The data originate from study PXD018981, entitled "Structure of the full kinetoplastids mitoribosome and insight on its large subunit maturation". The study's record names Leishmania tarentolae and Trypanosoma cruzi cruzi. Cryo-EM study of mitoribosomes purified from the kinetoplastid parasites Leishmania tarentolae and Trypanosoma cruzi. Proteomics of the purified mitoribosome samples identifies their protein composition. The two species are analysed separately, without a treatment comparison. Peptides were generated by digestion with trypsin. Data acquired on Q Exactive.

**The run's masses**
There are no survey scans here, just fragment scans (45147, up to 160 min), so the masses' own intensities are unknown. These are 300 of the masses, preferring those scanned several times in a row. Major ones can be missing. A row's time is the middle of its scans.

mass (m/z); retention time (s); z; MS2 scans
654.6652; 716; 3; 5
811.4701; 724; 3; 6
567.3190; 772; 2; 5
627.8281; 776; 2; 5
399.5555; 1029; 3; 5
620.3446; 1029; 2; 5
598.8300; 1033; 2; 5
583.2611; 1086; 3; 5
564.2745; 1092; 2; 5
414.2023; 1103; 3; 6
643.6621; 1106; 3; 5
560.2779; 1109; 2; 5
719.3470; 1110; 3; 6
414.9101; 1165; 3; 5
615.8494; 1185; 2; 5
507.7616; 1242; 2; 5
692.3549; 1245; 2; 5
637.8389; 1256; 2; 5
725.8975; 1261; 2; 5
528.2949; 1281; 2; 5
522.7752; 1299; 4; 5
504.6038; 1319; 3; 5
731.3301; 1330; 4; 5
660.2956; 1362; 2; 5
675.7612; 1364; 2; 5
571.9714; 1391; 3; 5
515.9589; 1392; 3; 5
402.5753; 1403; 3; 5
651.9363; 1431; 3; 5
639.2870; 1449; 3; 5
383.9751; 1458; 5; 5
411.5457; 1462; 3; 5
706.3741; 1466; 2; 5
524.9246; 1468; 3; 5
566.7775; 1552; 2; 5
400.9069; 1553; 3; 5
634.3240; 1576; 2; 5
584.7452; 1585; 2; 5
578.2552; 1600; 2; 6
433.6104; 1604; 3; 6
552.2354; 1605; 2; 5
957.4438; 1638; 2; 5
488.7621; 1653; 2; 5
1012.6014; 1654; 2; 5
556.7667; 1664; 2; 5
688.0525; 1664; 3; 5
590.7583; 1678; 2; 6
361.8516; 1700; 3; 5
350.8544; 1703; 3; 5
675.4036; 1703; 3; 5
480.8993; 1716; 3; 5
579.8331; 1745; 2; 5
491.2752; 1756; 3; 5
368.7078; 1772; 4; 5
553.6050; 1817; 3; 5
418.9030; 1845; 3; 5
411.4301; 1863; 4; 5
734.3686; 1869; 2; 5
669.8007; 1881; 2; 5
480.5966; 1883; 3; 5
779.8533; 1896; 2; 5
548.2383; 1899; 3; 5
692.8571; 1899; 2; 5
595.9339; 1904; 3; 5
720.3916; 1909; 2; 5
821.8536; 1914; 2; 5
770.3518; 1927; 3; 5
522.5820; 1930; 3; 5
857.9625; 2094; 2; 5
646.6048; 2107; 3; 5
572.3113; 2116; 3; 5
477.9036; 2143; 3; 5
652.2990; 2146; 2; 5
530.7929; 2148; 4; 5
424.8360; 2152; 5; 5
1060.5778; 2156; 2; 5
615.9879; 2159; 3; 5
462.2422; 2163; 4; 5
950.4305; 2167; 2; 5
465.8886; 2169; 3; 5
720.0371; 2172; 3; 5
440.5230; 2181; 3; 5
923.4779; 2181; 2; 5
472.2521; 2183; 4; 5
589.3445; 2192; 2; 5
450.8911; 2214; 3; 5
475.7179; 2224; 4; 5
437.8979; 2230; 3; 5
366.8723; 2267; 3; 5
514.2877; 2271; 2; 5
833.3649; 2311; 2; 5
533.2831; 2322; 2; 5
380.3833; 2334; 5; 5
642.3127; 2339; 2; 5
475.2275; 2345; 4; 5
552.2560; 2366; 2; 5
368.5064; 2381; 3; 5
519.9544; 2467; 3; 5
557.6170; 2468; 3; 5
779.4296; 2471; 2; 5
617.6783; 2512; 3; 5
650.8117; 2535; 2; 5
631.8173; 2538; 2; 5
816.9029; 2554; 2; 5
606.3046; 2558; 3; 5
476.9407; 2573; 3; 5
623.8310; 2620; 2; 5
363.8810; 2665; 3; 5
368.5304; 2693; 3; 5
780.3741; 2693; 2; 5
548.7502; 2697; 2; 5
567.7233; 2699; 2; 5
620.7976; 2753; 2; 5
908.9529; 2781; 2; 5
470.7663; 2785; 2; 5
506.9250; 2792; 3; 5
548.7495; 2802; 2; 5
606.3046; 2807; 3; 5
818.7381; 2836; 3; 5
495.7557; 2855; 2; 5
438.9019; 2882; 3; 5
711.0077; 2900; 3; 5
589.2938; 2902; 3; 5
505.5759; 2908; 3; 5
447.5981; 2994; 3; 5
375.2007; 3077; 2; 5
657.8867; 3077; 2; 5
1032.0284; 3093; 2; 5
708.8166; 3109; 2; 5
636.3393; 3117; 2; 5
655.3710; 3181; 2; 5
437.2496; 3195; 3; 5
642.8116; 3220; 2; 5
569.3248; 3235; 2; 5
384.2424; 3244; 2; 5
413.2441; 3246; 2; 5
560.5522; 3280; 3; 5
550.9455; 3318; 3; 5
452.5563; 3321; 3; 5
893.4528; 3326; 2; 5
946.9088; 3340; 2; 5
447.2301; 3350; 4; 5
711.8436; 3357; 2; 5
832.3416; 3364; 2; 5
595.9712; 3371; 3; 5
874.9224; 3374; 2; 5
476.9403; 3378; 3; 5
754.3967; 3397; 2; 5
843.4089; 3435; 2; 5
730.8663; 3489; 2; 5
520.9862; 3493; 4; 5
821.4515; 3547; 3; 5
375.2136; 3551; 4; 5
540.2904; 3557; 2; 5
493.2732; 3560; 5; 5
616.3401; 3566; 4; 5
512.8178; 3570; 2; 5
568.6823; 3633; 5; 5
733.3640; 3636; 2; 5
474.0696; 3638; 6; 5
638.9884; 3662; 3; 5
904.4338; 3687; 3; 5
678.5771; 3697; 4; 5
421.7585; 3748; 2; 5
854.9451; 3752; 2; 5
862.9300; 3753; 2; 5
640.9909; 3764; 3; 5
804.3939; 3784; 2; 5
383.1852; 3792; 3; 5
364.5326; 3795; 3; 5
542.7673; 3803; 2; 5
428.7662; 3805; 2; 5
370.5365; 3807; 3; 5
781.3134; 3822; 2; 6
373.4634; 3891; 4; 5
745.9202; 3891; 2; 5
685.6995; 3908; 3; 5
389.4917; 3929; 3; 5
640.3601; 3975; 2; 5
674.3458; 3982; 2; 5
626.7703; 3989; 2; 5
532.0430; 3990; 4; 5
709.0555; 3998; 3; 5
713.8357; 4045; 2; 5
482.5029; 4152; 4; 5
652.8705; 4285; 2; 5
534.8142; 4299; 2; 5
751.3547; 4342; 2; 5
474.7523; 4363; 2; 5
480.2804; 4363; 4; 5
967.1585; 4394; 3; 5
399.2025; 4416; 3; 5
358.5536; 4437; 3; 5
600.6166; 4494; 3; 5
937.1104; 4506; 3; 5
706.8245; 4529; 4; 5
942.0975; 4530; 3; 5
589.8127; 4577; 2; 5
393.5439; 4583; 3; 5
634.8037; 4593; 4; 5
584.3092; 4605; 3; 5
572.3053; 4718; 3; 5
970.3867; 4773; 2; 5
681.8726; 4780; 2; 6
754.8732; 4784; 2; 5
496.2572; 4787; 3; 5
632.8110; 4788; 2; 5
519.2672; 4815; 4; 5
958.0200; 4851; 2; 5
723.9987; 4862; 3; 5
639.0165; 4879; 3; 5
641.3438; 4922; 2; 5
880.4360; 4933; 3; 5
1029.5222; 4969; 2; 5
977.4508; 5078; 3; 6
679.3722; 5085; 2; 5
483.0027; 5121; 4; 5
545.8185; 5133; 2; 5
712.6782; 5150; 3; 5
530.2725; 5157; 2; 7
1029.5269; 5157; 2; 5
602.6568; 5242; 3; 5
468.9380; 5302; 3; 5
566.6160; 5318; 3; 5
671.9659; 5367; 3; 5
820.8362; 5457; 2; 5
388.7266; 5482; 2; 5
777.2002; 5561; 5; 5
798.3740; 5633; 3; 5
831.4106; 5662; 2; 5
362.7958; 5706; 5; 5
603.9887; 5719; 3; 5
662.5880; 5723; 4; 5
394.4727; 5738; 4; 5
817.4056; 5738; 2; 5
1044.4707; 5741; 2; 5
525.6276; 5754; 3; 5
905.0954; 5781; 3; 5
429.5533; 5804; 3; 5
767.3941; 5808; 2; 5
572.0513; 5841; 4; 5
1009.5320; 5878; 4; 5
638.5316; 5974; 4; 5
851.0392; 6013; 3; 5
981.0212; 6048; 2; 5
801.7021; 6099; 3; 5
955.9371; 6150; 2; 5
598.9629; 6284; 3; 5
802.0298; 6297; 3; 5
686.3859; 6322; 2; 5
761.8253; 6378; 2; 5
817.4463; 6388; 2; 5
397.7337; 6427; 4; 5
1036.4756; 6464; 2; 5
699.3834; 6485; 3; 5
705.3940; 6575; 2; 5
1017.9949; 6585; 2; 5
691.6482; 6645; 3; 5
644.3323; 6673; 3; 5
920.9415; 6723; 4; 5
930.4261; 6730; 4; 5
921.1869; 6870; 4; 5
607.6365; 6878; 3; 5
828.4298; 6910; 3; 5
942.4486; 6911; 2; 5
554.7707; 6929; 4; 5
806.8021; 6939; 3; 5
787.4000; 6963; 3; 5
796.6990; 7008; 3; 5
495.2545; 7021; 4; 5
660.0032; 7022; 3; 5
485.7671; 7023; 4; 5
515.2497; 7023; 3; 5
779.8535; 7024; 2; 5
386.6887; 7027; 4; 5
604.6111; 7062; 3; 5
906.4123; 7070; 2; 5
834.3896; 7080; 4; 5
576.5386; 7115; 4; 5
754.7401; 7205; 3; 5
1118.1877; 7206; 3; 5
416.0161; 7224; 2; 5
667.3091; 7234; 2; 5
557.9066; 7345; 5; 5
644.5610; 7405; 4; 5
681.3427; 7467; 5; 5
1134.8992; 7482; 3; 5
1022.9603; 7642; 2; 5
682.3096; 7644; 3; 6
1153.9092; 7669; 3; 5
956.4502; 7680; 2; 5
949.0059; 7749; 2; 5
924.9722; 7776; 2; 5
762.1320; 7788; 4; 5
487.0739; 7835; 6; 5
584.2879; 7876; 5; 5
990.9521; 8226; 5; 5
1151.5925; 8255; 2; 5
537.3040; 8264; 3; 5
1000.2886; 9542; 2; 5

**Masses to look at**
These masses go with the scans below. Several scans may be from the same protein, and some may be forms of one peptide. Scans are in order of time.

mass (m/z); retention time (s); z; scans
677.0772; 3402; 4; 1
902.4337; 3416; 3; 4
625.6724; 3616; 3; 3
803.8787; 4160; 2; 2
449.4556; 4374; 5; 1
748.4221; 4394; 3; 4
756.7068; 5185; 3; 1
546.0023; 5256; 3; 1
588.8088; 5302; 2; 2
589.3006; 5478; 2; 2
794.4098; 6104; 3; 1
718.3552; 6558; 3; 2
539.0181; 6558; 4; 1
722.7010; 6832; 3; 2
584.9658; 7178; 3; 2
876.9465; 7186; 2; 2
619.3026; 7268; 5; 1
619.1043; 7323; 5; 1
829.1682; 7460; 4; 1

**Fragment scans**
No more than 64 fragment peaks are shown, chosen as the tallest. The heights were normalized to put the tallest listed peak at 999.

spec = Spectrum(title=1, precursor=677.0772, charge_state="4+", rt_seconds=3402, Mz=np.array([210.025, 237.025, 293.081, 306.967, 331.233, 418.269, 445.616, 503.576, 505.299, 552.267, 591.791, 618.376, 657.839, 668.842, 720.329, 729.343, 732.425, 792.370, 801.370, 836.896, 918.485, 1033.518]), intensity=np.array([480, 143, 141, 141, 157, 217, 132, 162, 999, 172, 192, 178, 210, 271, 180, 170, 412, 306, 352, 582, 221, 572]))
Suggested sequence: TKKEEDVSHETSSSGANGENLSSALK
Conf.: 50%
Other candidates: TKKEENVSHETSSSGANGENLSSALK at M+1 (confidence 10%); something unlisted (confidence 40%)
More than one sequence is compatible with the scan.
Marked peaks (first sequence):
* 331.233 = y3
* 418.269 = y4
* 505.299 = y5
* 618.376 = y6
* 732.425 = y7
* 792.370 = b23(3+)
* 918.485 = y9

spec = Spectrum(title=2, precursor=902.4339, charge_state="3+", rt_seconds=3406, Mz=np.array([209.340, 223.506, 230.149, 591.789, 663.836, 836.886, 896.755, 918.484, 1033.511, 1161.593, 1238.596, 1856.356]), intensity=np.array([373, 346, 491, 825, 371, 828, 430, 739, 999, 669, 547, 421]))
Suggested sequence: TKKEENVSHETSSSGAN[+0.9840]GENLSSALK
Conf.: 60%
Other candidates: something unlisted (confidence 40%)
Marked peaks:
* 230.149 = b2
* 591.789 = b10(2+)
* 836.886 = b16(2+)
* 896.755 = precursor-17(3+)
* 918.484 = y9
* 1033.511 = y10

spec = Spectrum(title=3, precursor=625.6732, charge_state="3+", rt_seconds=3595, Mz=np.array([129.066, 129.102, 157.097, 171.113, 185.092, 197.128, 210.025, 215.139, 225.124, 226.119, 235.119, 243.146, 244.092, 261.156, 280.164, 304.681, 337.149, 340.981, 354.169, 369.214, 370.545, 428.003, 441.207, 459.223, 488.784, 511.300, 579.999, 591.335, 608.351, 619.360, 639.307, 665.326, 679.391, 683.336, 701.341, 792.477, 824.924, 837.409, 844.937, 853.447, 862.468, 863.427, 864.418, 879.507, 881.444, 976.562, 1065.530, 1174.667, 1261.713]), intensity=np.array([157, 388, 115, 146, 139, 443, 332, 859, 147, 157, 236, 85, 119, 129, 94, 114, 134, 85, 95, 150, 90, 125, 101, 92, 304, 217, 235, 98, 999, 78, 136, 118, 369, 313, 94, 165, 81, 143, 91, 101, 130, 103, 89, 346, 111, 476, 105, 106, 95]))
Suggested sequence: EIENKSPTPSIAPHLNK
Conf.: 99%
Other candidates: none found
Marked peaks:
* 129.102 = y1-18
* 157.097 = internal-SP-28
* 185.092 = internal-SP
* 215.139 = a2
* 225.124 = b2-18
* 235.119 = internal-PH
* 243.146 = y2-18
* 244.092 = internal-EN
* 261.156 = y2
* 304.681 = y5(2+)
* 354.169 = b3-18
* 369.214 = internal-PSIA
* 459.223 = internal-ENKS
* 488.784 = y9(2+)
* 511.300 = y4
* 608.351 = y5
* 679.391 = y6
* 683.336 = b6-18
* 701.341 = b6
* 792.477 = y7
* 879.507 = y8
* 881.444 = b8-18
* 976.562 = y9
* 1065.530 = b10-18
* 1174.667 = y11

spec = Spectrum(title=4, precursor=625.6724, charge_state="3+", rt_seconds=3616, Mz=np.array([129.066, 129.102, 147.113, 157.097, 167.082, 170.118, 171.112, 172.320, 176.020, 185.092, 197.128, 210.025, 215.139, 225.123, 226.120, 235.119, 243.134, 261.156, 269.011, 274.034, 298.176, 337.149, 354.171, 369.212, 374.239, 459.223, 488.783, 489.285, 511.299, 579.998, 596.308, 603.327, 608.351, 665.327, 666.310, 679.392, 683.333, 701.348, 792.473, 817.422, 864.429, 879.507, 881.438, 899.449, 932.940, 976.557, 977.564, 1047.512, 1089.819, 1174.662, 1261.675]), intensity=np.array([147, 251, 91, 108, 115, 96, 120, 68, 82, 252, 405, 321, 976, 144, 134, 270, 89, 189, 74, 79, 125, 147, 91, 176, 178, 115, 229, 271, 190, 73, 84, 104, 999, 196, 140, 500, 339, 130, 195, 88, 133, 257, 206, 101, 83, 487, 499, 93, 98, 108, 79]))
Same precursor as scan 3 and at about the same time. The peaks in common include that scan's y4, y5, y6, y7, y8, y9, y9(2+) and y11.
Suggested sequence: EIENKSPTPSIAPHLNK
Conf.: 99%
Other candidates: none found
Marked peaks:
* 129.102 = y1-18
* 147.113 = y1
* 157.097 = internal-SP-28
* 167.082 = internal-SP-18
* 185.092 = internal-SP
* 215.139 = a2
* 225.123 = b2-18
* 235.119 = internal-PH
* 243.134 = b2
* 261.156 = y2
* 298.176 = internal-PSI
* 369.212 = internal-PSIA
* 374.239 = y3
* 459.223 = internal-ENKS
* 488.783 = y9(2+)
* 489.285 = y9(2+) M+1
* 511.299 = y4
* 596.308 = b5-18
* 603.327 = internal-PSIAPH
* 608.351 = y5
* 679.392 = y6
* 683.333 = b6-18
* 701.348 = b6
* 792.473 = y7
* 879.507 = y8
* 881.438 = b8-18
* 899.449 = b8
* 976.557 = y9
* 977.564 = y9 M+1
* 1174.662 = y11

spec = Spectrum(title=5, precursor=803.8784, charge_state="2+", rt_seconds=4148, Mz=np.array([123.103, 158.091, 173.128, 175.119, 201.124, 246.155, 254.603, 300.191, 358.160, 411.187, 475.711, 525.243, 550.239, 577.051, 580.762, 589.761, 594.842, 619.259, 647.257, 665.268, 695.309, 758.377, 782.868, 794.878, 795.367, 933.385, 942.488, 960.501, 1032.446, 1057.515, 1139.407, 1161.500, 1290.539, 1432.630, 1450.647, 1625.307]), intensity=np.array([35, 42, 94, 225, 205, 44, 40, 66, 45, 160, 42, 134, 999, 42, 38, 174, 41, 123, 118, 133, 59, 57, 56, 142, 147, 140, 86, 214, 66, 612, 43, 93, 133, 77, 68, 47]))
Suggested sequence: SLVEEVERN[+0.9840]GC[+57.0215]SAR
Conf.: 99%
Other candidates: none found
Marked peaks:
* 158.091 = y1-17
* 173.128 = a2
* 175.119 = y1
* 201.124 = b2
* 246.155 = y2
* 300.191 = b3
* 358.160 = internal-VEE
* 411.187 = y7(2+)
* 475.711 = y8(2+)
* 525.243 = y9(2+)
* 550.239 = y5
* 580.762 = y10-18(2+)
* 589.761 = y10(2+)
* 647.257 = y6-18
* 665.268 = y6
* 695.309 = y12-17(2+)
* 794.878 = precursor-18(2+)
* 795.367 = precursor-17(2+)
* 933.385 = y8-17
* 942.488 = b8
* 1032.446 = y9-17
* 1057.515 = b9
* 1161.500 = y10-17
* 1290.539 = y11-17
* 1432.630 = b13

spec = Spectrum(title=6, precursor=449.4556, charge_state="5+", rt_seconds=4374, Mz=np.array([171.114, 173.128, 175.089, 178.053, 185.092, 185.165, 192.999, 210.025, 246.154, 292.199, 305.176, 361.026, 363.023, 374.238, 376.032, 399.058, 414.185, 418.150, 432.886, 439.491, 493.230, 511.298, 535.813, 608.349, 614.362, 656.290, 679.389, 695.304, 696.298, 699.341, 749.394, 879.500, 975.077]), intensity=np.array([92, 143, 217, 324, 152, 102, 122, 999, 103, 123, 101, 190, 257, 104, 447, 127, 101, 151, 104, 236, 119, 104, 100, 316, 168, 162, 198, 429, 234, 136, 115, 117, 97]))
Compared with scan 3, this peptide measures about 368.24 Da heavier. Recurring here: scan 3's y4, y5, y6 and y8.
Suggested sequence: VLREIENKSPTPSIAPHLNK
Conf.: 90%
Other candidates: none found
Marked peaks:
* 185.165 = a2
* 374.238 = y3
* 511.298 = y4
* 608.349 = y5
* 679.389 = y6
* 879.500 = y8

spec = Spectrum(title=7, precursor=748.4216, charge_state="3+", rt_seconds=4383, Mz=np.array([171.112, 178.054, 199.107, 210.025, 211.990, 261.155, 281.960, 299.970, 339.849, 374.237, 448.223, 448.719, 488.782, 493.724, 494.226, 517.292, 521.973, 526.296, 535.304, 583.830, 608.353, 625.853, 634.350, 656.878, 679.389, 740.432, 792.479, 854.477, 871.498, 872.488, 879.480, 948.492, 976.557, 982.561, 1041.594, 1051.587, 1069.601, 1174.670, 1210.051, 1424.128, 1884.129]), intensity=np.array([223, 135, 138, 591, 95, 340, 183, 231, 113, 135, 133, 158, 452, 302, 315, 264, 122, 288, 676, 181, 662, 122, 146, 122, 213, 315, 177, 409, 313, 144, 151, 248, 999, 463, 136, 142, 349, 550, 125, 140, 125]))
Same neutral mass as scan 6, at another charge and at about the same time. The peaks in common include scan 6's y3, y5 and y6.
Suggested sequence: VLREIENKSPTPSIAPHLNK
Conf.: 99%
Other candidates: none found
Marked peaks:
* 171.112 = internal-PT-28
* 199.107 = internal-PT
* 261.155 = y2
* 374.237 = y3
* 488.782 = y9(2+)
* 526.296 = b9-18(2+)
* 535.304 = b9(2+)
* 583.830 = b10(2+)
* 608.353 = y5
* 634.350 = b11(2+)
* 679.389 = y6
* 740.432 = b6
* 792.479 = y7
* 854.477 = b7
* 976.557 = y9
* 982.561 = b8
* 1051.587 = b9-18
* 1069.601 = b9
* 1174.670 = y11

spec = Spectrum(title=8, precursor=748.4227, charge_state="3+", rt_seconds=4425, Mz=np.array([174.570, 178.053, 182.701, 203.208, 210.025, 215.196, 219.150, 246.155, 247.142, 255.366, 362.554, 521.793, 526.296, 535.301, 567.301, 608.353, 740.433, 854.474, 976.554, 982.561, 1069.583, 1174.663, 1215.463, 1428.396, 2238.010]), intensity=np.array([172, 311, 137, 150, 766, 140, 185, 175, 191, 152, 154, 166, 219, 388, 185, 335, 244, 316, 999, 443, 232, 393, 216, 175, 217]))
The same precursor as scan 7. The peaks in common include scan 7's b6, b7, b8, b9, b9(2+), y5, y9 and y11.
Suggested sequence: VLREIENKSPTPSIAPHLNK
Conf.: 90%
Other candidates: none found
Marked peaks:
* 526.296 = b9-18(2+)
* 535.301 = b9(2+)
* 608.353 = y5
* 740.433 = b6
* 854.474 = b7
* 976.554 = y9
* 982.561 = b8
* 1069.583 = b9
* 1174.663 = y11

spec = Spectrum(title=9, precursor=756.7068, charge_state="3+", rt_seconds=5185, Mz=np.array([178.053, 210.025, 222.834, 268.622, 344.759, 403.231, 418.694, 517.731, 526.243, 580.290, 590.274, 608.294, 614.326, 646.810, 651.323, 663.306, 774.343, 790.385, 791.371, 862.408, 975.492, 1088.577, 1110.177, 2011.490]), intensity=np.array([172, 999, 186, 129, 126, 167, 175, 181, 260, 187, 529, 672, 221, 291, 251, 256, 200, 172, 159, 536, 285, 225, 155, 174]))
Suggested sequence: GREQHPMNTQLLAQMEGAQK at M+1
Conf.: 90%
Other candidates: none found
Marked peaks:
* 403.231 = y4
* 418.694 = b7(2+)
* 517.731 = b9-17(2+)
* 526.243 = b9(2+)
* 590.274 = b10(2+)
* 608.294 = b5
* 646.810 = b11(2+)
* 663.306 = y6
* 774.343 = y7-17
* 791.371 = y7
* 862.408 = y8
* 975.492 = y9
* 1088.577 = y10

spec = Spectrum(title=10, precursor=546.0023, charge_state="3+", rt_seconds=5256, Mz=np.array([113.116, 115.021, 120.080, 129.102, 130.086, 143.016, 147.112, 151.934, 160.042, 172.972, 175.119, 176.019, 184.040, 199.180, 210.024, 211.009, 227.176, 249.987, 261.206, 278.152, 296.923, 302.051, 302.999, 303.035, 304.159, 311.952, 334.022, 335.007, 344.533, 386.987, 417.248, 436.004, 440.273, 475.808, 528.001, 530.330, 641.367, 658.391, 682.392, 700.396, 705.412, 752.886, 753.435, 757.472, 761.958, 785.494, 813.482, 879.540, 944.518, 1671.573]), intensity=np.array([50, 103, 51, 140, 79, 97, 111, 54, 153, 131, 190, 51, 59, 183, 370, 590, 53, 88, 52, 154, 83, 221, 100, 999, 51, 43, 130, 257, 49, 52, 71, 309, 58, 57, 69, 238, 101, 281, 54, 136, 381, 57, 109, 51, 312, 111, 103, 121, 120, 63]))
Suggested sequence: ILKRPAEAVQLLER
Conf.: 99%
Other candidates: none found
Marked peaks:
* 175.119 = y1
* 199.180 = a2
* 227.176 = b2
* 304.159 = y2
* 417.248 = y3
* 440.273 = b8(2+)
* 530.330 = y4
* 641.367 = y11(2+)
* 658.391 = y5
* 705.412 = y12(2+)
* 753.435 = y13-17(2+)
* 761.958 = y13(2+)
* 879.540 = b8

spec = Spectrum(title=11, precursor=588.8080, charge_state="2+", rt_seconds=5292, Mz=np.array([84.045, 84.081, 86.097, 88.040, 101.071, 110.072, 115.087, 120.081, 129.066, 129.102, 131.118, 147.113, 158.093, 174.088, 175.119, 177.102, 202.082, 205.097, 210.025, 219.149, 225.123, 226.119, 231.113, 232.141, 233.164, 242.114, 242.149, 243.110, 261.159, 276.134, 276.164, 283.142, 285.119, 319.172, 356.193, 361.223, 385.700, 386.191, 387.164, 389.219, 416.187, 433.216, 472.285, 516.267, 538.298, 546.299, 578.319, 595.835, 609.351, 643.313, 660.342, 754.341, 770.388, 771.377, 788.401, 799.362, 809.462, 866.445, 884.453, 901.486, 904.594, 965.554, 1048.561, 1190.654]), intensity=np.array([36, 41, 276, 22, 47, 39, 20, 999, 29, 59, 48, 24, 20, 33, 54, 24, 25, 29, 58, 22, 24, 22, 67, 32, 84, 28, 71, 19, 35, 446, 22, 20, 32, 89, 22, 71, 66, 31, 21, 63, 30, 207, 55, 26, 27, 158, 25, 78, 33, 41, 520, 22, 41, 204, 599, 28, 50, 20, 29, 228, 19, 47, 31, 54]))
Suggested sequence: AGFLQNLNSGR
Conf.: 99%
Other candidates: none found
Marked peaks:
* 84.045 = immonium Q-17
* 86.097 = immonium L/I
* 101.071 = a2
* 120.081 = immonium F
* 129.066 = b2
* 158.093 = y1-17
* 174.088 = internal-NS-28
* 175.119 = y1
* 177.102 = internal-GF-28
* 202.082 = internal-NS
* 205.097 = internal-GF
* 232.141 = y2
* 233.164 = internal-FL-28
* 242.149 = internal-LQ
* 243.110 = internal-QN
* 261.159 = internal-FL
* 276.134 = b3
* 319.172 = y3
* 356.193 = internal-LQN
* 361.223 = a4
* 385.700 = y7-18(2+)
* 386.191 = y7-17(2+)
* 389.219 = b4
* 416.187 = y4-17
* 433.216 = y4
* 516.267 = y9-17(2+)
* 546.299 = y5
* 643.313 = y6-17
* 660.342 = y6
* 770.388 = y7-18
* 771.377 = y7-17
* 788.401 = y7
* 884.453 = y8-17
* 901.486 = y8
* 1048.561 = y9

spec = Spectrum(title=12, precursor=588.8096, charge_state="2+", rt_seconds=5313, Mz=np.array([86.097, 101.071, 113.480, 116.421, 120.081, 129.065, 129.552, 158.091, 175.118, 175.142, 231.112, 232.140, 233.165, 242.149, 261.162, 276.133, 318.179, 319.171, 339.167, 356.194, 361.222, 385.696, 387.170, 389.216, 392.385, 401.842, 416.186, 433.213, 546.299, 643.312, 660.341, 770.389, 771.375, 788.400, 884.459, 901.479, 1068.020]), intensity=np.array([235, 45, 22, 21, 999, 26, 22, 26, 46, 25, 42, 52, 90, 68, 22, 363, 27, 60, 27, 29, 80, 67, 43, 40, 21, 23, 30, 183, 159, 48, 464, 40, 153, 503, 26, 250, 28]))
The same precursor as scan 11 and at about the same time. The peaks in common include that scan's y1, y2, y3, y4, y5, y6, y7 and y8.
Suggested sequence: AGFLQNLNSGR
Conf.: 99%
Other candidates: none found
Marked peaks:
* 86.097 = immonium L/I
* 101.071 = a2
* 120.081 = immonium F
* 129.065 = b2
* 158.091 = y1-17
* 175.118 = y1
* 232.140 = y2
* 242.149 = internal-LQ
* 276.133 = b3
* 318.179 = internal-GFL
* 319.171 = y3
* 356.194 = internal-LQN
* 361.222 = a4
* 385.696 = y7-18(2+)
* 389.216 = b4
* 416.186 = y4-17
* 433.213 = y4
* 546.299 = y5
* 643.312 = y6-17
* 660.341 = y6
* 770.389 = y7-18
* 771.375 = y7-17
* 788.400 = y7
* 884.459 = y8-17
* 901.479 = y8

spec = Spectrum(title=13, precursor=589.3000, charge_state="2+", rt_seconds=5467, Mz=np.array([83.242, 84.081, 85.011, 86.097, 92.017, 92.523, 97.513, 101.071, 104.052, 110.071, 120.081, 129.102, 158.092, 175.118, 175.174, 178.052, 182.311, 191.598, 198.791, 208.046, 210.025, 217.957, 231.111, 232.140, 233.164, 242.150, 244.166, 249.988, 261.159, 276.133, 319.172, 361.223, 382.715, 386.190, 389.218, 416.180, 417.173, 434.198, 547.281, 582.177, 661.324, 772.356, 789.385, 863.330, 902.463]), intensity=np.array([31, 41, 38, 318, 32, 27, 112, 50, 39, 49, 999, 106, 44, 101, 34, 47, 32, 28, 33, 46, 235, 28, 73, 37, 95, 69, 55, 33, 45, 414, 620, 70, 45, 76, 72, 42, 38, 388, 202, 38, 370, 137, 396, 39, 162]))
Relative to scan 12, this peptide measures about 0.98 Da heavier. Shared peaks include that scan's b3, b4, y1, y2 and y3. Moved by the same mass: scan 12's y4 to 434.198, y5 to 547.281, y6 to 661.324, y7 to 789.385, y8 to 902.463.
Suggested sequence: AGFLQNLN[+0.9840]SGR
Conf.: 99%
Other candidates: none found
Marked peaks:
* 86.097 = immonium L/I
* 101.071 = a2
* 120.081 = immonium F
* 158.092 = y1-17
* 175.118 = y1
* 232.140 = y2
* 233.164 = internal-FL-28
* 242.150 = internal-LQ
* 261.159 = internal-FL
* 276.133 = b3
* 319.172 = y3
* 361.223 = a4
* 386.190 = y7-18(2+)
* 389.218 = b4
* 417.173 = y4-17
* 434.198 = y4
* 547.281 = y5
* 661.324 = y6
* 772.356 = y7-17
* 789.385 = y7
* 902.463 = y8

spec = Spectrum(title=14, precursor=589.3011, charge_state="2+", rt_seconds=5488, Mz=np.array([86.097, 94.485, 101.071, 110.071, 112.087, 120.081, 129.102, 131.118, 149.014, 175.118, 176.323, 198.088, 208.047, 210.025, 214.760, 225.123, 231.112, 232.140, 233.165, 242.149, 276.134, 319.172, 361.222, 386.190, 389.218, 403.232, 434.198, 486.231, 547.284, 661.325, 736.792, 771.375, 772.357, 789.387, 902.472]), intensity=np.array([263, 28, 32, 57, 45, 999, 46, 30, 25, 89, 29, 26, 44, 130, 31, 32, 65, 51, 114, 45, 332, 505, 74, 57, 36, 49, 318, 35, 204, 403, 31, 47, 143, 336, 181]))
The same precursor as scan 13 and at about the same time. Shared peaks include that scan's y1, y2, y3, y4, y5, y6, y7 and y8.
Suggested sequence: AGFLQNLN[+0.9840]SGR
Conf.: 99%
Other candidates: none found
Marked peaks:
* 86.097 = immonium L/I
* 101.071 = a2
* 112.087 = immonium R-17
* 120.081 = immonium F
* 175.118 = y1
* 232.140 = y2
* 242.149 = internal-LQ
* 276.134 = b3
* 319.172 = y3
* 361.222 = a4
* 386.190 = y7-18(2+)
* 389.218 = b4
* 434.198 = y4
* 547.284 = y5
* 661.325 = y6
* 771.375 = y7-18
* 772.357 = y7-17
* 789.387 = y7
* 902.472 = y8

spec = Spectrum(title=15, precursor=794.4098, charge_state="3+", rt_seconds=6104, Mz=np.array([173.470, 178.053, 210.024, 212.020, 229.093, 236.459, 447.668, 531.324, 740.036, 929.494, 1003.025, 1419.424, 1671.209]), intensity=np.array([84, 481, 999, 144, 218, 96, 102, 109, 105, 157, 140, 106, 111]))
Suggested sequence: NNFFTSLWNKPQTRDERVK at M+1
Conf.: 60%
Other candidates: something unlisted (confidence 40%)
Marked peaks:
* 229.093 = b2
* 531.324 = y4
* 929.494 = y15(2+)
* 1003.025 = y16(2+)

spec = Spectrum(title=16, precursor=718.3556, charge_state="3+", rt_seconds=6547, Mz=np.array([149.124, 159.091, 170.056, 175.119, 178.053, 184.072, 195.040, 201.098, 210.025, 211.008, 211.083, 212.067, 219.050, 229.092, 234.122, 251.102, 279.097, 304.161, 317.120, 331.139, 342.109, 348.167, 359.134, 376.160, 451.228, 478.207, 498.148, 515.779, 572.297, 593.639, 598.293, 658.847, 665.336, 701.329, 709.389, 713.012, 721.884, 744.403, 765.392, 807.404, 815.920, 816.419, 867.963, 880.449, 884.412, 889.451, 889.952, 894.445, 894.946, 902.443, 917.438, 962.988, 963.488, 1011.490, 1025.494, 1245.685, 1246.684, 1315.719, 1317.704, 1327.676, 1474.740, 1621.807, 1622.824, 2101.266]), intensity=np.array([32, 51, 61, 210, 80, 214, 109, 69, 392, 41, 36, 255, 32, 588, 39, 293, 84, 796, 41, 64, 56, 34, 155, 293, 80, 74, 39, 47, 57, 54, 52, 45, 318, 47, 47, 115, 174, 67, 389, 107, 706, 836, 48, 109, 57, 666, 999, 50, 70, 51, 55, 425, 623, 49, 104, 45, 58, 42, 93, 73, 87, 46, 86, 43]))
Suggested sequence: NNFFTSLWNKPQTRDER
Conf.: 99%
Other candidates: none found
Marked peaks:
* 159.091 = immonium W
* 175.119 = y1
* 201.098 = a2
* 211.083 = b2-18
* 212.067 = b2-17
* 229.092 = b2
* 304.161 = y2
* 348.167 = a3
* 359.134 = b3-17
* 376.160 = b3
* 451.228 = y7(2+)
* 572.297 = y9(2+)
* 598.293 = internal-PQTRD
* 665.336 = y10(2+)
* 721.884 = y11(2+)
* 765.392 = y12(2+)
* 807.404 = y13-17(2+)
* 815.920 = y13(2+)
* 816.419 = y13(2+) M+1
* 880.449 = y14-18(2+)
* 884.412 = y7-17
* 889.451 = y14(2+)
* 889.952 = y14(2+) M+1
* 962.988 = y15(2+)
* 963.488 = y15(2+) M+1
* 1011.490 = y16-17(2+)

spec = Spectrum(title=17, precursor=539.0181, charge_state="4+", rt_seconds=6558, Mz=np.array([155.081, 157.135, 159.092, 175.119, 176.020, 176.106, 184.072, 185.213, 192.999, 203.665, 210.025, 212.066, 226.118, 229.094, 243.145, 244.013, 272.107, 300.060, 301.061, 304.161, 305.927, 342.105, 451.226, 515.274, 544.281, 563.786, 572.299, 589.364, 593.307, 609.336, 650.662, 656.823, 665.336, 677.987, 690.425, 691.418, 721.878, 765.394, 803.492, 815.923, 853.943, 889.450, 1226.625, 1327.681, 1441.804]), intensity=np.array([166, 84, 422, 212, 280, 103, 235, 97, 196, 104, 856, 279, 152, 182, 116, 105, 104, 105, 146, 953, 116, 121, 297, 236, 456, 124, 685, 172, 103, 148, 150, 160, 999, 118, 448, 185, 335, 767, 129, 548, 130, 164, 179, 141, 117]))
The same neutral mass as scan 16, in a different charge state and at about the same time. Shared peaks include scan 16's y2, y7(2+), y9(2+), y10(2+), y11(2+), y12(2+), y13(2+) and y14(2+).
Suggested sequence: NNFFTSLWNKPQTRDER
Conf.: 99%
Other candidates: none found
Marked peaks:
* 159.092 = immonium W
* 175.119 = y1
* 212.066 = b2-17
* 226.118 = y5(3+)
* 229.094 = b2
* 243.145 = internal-NK
* 304.161 = y2
* 451.226 = y7(2+)
* 515.274 = y8(2+)
* 544.281 = y13(3+)
* 563.786 = y9-17(2+)
* 572.299 = y9(2+)
* 593.307 = y14(3+)
* 656.823 = y10-17(2+)
* 665.336 = y10(2+)
* 721.878 = y11(2+)
* 765.394 = y12(2+)
* 815.923 = y13(2+)
* 889.450 = y14(2+)

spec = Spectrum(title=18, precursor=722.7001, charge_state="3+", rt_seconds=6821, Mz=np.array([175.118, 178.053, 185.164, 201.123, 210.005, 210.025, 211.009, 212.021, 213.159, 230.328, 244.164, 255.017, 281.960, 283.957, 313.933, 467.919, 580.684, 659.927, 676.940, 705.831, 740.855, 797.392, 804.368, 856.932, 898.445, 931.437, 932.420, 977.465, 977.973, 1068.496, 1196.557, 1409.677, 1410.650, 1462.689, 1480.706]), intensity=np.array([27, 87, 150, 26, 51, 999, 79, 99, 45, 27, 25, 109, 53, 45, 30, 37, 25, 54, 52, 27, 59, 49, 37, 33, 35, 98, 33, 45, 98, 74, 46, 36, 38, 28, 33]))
Suggested sequence: VISAMALANVQHGDWNNAVR
Conf.: 90%
Other candidates: none found
Marked peaks:
* 175.118 = y1
* 185.164 = a2
* 213.159 = b2
* 740.855 = y13(2+)
* 797.392 = b15(2+)
* 898.445 = y16(2+)
* 931.437 = y8
* 977.465 = y18(2+)
* 977.973 = y18(2+) M+1
* 1068.496 = y9
* 1196.557 = y10
* 1409.677 = y12
* 1462.689 = y13-18
* 1480.706 = y13

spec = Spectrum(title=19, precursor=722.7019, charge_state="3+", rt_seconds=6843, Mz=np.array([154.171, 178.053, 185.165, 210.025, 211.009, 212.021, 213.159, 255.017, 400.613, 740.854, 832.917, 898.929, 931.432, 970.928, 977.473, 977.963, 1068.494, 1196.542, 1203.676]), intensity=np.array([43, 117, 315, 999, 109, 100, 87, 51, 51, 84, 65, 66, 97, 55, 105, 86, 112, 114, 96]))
Same precursor as scan 18 and at about the same time. Shared peaks include scan 18's b2, y8, y9, y10, y13(2+) and y18(2+).
Suggested sequence: VISAMALANVQHGDWNNAVR
Conf.: 90%
Other candidates: none found
Marked peaks:
* 185.165 = a2
* 213.159 = b2
* 740.854 = y13(2+)
* 832.917 = y15(2+)
* 931.432 = y8
* 977.473 = y18(2+)
* 1068.494 = y9
* 1196.542 = y10

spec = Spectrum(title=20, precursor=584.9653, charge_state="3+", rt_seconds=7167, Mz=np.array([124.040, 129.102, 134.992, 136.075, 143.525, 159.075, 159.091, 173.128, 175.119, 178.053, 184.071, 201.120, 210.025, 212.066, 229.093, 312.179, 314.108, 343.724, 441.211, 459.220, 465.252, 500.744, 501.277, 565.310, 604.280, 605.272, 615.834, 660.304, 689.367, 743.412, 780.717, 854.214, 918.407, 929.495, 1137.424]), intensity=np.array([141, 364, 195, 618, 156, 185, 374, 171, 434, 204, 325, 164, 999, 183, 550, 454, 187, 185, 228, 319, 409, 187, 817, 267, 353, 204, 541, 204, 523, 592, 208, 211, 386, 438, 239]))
Against scan 17, this peptide measures about 400.17 Da lighter. The peaks in common include that scan's b2 and y1. Shifted by that mass, divided by the ion's charge: scan 17's y10(2+) to 465.252 (y7(2+) here), y12(2+) to 565.310 (y9(2+) here), y13(2+) to 615.834 (y10(2+) here), y14(2+) to 689.367 (y11(2+) here).
Suggested sequence: NNFFTSLWNKPQTR
Conf.: 99%
Other candidates: none found
Marked peaks:
* 159.091 = immonium W
* 175.119 = y1
* 212.066 = b2-17
* 229.093 = b2
* 465.252 = y7(2+)
* 501.277 = y4
* 565.310 = y9(2+)
* 615.834 = y10(2+)
* 689.367 = y11(2+)
* 743.412 = y6
* 929.495 = y7

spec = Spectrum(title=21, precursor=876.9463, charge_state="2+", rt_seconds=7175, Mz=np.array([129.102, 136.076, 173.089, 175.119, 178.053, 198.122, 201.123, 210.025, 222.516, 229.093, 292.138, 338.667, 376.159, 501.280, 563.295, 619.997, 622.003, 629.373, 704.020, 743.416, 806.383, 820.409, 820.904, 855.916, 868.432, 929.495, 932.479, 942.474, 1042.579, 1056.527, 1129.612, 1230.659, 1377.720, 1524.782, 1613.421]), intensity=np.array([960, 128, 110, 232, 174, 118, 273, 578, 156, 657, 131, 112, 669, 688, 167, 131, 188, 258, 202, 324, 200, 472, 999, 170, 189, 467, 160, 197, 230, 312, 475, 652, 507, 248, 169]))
Same neutral mass as scan 20, at another charge and at about the same time. Recurring here: scan 20's b2, y1, y4, y6 and y7.
Suggested sequence: NNFFTSLWNKPQTR
Conf.: 99%
Other candidates: none found
Marked peaks:
* 175.119 = y1
* 201.123 = internal-SL
* 229.093 = b2
* 376.159 = b3
* 501.280 = y4
* 629.373 = y5
* 743.416 = y6
* 806.383 = b7-18
* 868.432 = precursor-17(2+)
* 929.495 = y7
* 1042.579 = y8
* 1129.612 = y9
* 1230.659 = y10
* 1377.720 = y11

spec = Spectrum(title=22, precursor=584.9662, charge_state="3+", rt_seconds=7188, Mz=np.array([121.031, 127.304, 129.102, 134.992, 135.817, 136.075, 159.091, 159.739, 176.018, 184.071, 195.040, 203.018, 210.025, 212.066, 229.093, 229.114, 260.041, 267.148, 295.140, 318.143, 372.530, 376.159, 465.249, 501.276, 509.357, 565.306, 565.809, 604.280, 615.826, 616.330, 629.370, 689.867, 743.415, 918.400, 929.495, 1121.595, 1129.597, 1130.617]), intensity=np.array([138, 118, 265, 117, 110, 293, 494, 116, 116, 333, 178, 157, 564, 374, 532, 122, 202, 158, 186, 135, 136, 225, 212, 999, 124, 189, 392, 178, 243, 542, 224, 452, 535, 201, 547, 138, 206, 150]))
Same neutral mass as scan 21, at another charge and at about the same time. Shared peaks include that scan's b2, b3, y4, y5, y6, y7 and y9.
Suggested sequence: NNFFTSLWNKPQTR
Conf.: 99%
Other candidates: none found
Marked peaks:
* 159.091 = immonium W
* 212.066 = b2-17
* 229.093 = b2
* 267.148 = internal-FF-28
* 295.140 = internal-FF
* 376.159 = b3
* 465.249 = y7(2+)
* 501.276 = y4
* 565.306 = y9(2+)
* 615.826 = y10(2+)
* 629.370 = y5
* 743.415 = y6
* 929.495 = y7
* 1129.597 = y9

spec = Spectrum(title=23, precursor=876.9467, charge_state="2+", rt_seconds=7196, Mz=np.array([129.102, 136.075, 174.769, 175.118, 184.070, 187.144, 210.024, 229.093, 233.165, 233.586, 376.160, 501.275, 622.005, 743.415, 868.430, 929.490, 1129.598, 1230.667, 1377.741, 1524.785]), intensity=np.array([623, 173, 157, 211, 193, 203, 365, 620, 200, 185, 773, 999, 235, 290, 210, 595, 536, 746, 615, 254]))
The same precursor as scan 21 and at about the same time. The peaks in common include scan 21's b3, y1, y4, y6, y7, y9, y10 and y11.
Suggested sequence: NNFFTSLWNKPQTR
Conf.: 99%
Other candidates: none found
Marked peaks:
* 175.118 = y1
* 229.093 = b2
* 376.160 = b3
* 501.275 = y4
* 743.415 = y6
* 868.430 = precursor-17(2+)
* 929.490 = y7
* 1129.598 = y9
* 1230.667 = y10
* 1377.741 = y11
* 1524.785 = y12

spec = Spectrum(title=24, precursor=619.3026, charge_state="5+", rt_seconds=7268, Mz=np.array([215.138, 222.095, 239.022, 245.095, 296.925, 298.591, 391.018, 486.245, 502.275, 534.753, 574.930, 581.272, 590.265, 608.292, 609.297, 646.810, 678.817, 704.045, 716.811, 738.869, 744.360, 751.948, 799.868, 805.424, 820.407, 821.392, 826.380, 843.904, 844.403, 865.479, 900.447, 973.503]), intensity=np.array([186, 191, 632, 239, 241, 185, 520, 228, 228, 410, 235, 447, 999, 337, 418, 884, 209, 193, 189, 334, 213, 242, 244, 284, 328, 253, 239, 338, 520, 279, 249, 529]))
Suggested sequence: GREQHPMNTQLLAQMEGAQKDLEHMAK at M+1
Conf.: 90%
Other candidates: none found
Marked peaks:
* 486.245 = y4
* 581.272 = b10-18(2+)
* 590.265 = b10(2+)
* 608.292 = b5
* 609.297 = b5 M+1
* 646.810 = b11(2+)
* 738.869 = b13(2+)
* 744.360 = y13(2+)
* 799.868 = y14-17(2+)
* 826.380 = y7-17
* 843.904 = y15(2+)
* 844.403 = y15(2+) M+1
* 900.447 = y16(2+)

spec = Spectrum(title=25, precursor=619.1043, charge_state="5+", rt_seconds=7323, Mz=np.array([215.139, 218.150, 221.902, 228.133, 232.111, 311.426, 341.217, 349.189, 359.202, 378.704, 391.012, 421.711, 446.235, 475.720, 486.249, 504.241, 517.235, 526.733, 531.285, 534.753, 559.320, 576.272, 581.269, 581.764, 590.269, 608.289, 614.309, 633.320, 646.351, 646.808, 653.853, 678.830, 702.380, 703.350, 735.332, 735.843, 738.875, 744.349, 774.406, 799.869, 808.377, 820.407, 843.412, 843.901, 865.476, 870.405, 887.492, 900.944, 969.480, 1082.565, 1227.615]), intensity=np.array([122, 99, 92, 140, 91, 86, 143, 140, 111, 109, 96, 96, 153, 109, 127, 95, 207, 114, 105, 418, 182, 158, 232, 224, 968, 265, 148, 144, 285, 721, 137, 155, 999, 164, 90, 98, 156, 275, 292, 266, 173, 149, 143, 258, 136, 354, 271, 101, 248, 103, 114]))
Suggested sequence: GREQHPMNTQLLAQMEGAQKDLEHMAK
Conf.: 99%
Other candidates: none found
Marked peaks:
* 218.150 = y2
* 349.189 = y3
* 475.720 = b8(2+)
* 486.249 = y4
* 517.235 = b9-18(2+)
* 581.269 = b10-18(2+)
* 581.764 = b10-17(2+)
* 590.269 = b10(2+)
* 608.289 = b5
* 614.309 = y11(2+)
* 646.808 = b11(2+)
* 678.830 = y12(2+)
* 703.350 = b12(2+)
* 735.843 = y13-17(2+)
* 738.875 = b13(2+)
* 744.349 = y13(2+)
* 799.869 = y14-17(2+)
* 808.377 = y14(2+)
* 843.412 = y7
* 843.901 = y15(2+)
* 1227.615 = y11

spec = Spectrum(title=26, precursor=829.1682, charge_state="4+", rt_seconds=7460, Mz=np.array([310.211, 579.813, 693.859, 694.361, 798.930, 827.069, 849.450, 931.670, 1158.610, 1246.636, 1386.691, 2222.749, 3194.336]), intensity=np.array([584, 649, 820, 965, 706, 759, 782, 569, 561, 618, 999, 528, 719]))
Suggested sequence: unknown

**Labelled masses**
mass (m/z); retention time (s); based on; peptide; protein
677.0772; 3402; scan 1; TKKEEDVSHETSSSGANGENLSSALK (only a guess); Uncharacterized protein (A0A7J6YFW3) (or a close relative), if the peptide is right
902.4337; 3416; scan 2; TKKEENVSHETSSSGAN[+0.9840]GENLSSALK (uncertain); Uncharacterized protein (A0A7J6YFW3), if the peptide is right
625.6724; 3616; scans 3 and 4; EIENKSPTPSIAPHLNK; Uncharacterized protein (A0A7J6YFW3)
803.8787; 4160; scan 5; SLVEEVERN[+0.9840]GC[+57.0215]SAR; Uncharacterized protein (A0A7J6YFW3)
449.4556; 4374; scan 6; VLREIENKSPTPSIAPHLNK; Uncharacterized protein (A0A7J6YFW3)
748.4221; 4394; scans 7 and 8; VLREIENKSPTPSIAPHLNK; Uncharacterized protein (A0A7J6YFW3)
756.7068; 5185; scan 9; GREQHPMNTQLLAQMEGAQK at M+1; Uncharacterized protein (A0A7J6YFW3)
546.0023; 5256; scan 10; ILKRPAEAVQLLER; Uncharacterized protein (A0A7J6YFW3)
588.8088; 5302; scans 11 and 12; AGFLQNLNSGR; Uncharacterized protein (A0A7J6YFW3)
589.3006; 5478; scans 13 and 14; AGFLQNLN[+0.9840]SGR; Uncharacterized protein (A0A7J6YFW3)
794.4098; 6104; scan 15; NNFFTSLWNKPQTRDERVK at M+1 (uncertain); Uncharacterized protein (A0A7J6YFW3), if the peptide is right
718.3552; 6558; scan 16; NNFFTSLWNKPQTRDER; Uncharacterized protein (A0A7J6YFW3)
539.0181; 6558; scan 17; NNFFTSLWNKPQTRDER; Uncharacterized protein (A0A7J6YFW3)
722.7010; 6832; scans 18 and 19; VISAMALANVQHGDWNNAVR; Uncharacterized protein (A0A7J6YFW3)
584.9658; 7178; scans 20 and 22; NNFFTSLWNKPQTR; Uncharacterized protein (A0A7J6YFW3)
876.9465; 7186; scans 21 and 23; NNFFTSLWNKPQTR; Uncharacterized protein (A0A7J6YFW3)
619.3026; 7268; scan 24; GREQHPMNTQLLAQMEGAQKDLEHMAK at M+1; Uncharacterized protein (A0A7J6YFW3)
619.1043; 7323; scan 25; GREQHPMNTQLLAQMEGAQKDLEHMAK; Uncharacterized protein (A0A7J6YFW3)
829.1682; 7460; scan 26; unknown; -

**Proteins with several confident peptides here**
- Scans 3, 4, 5, 6, 7, 8, 9, 10, 11, 12, 13, 14, 16, 17, 18, 19, 20, 21, 22, 23, 24 and 25: 10 peptides of Uncharacterized protein (ECC02_001408, A0A7J6YFW3, Trypanosoma cruzi). These scans cover residues 30-57, 93-112, 157-170, 232-251 and 312-352 of its 360 residues. Scans 1, 2 and 15 may belong here too.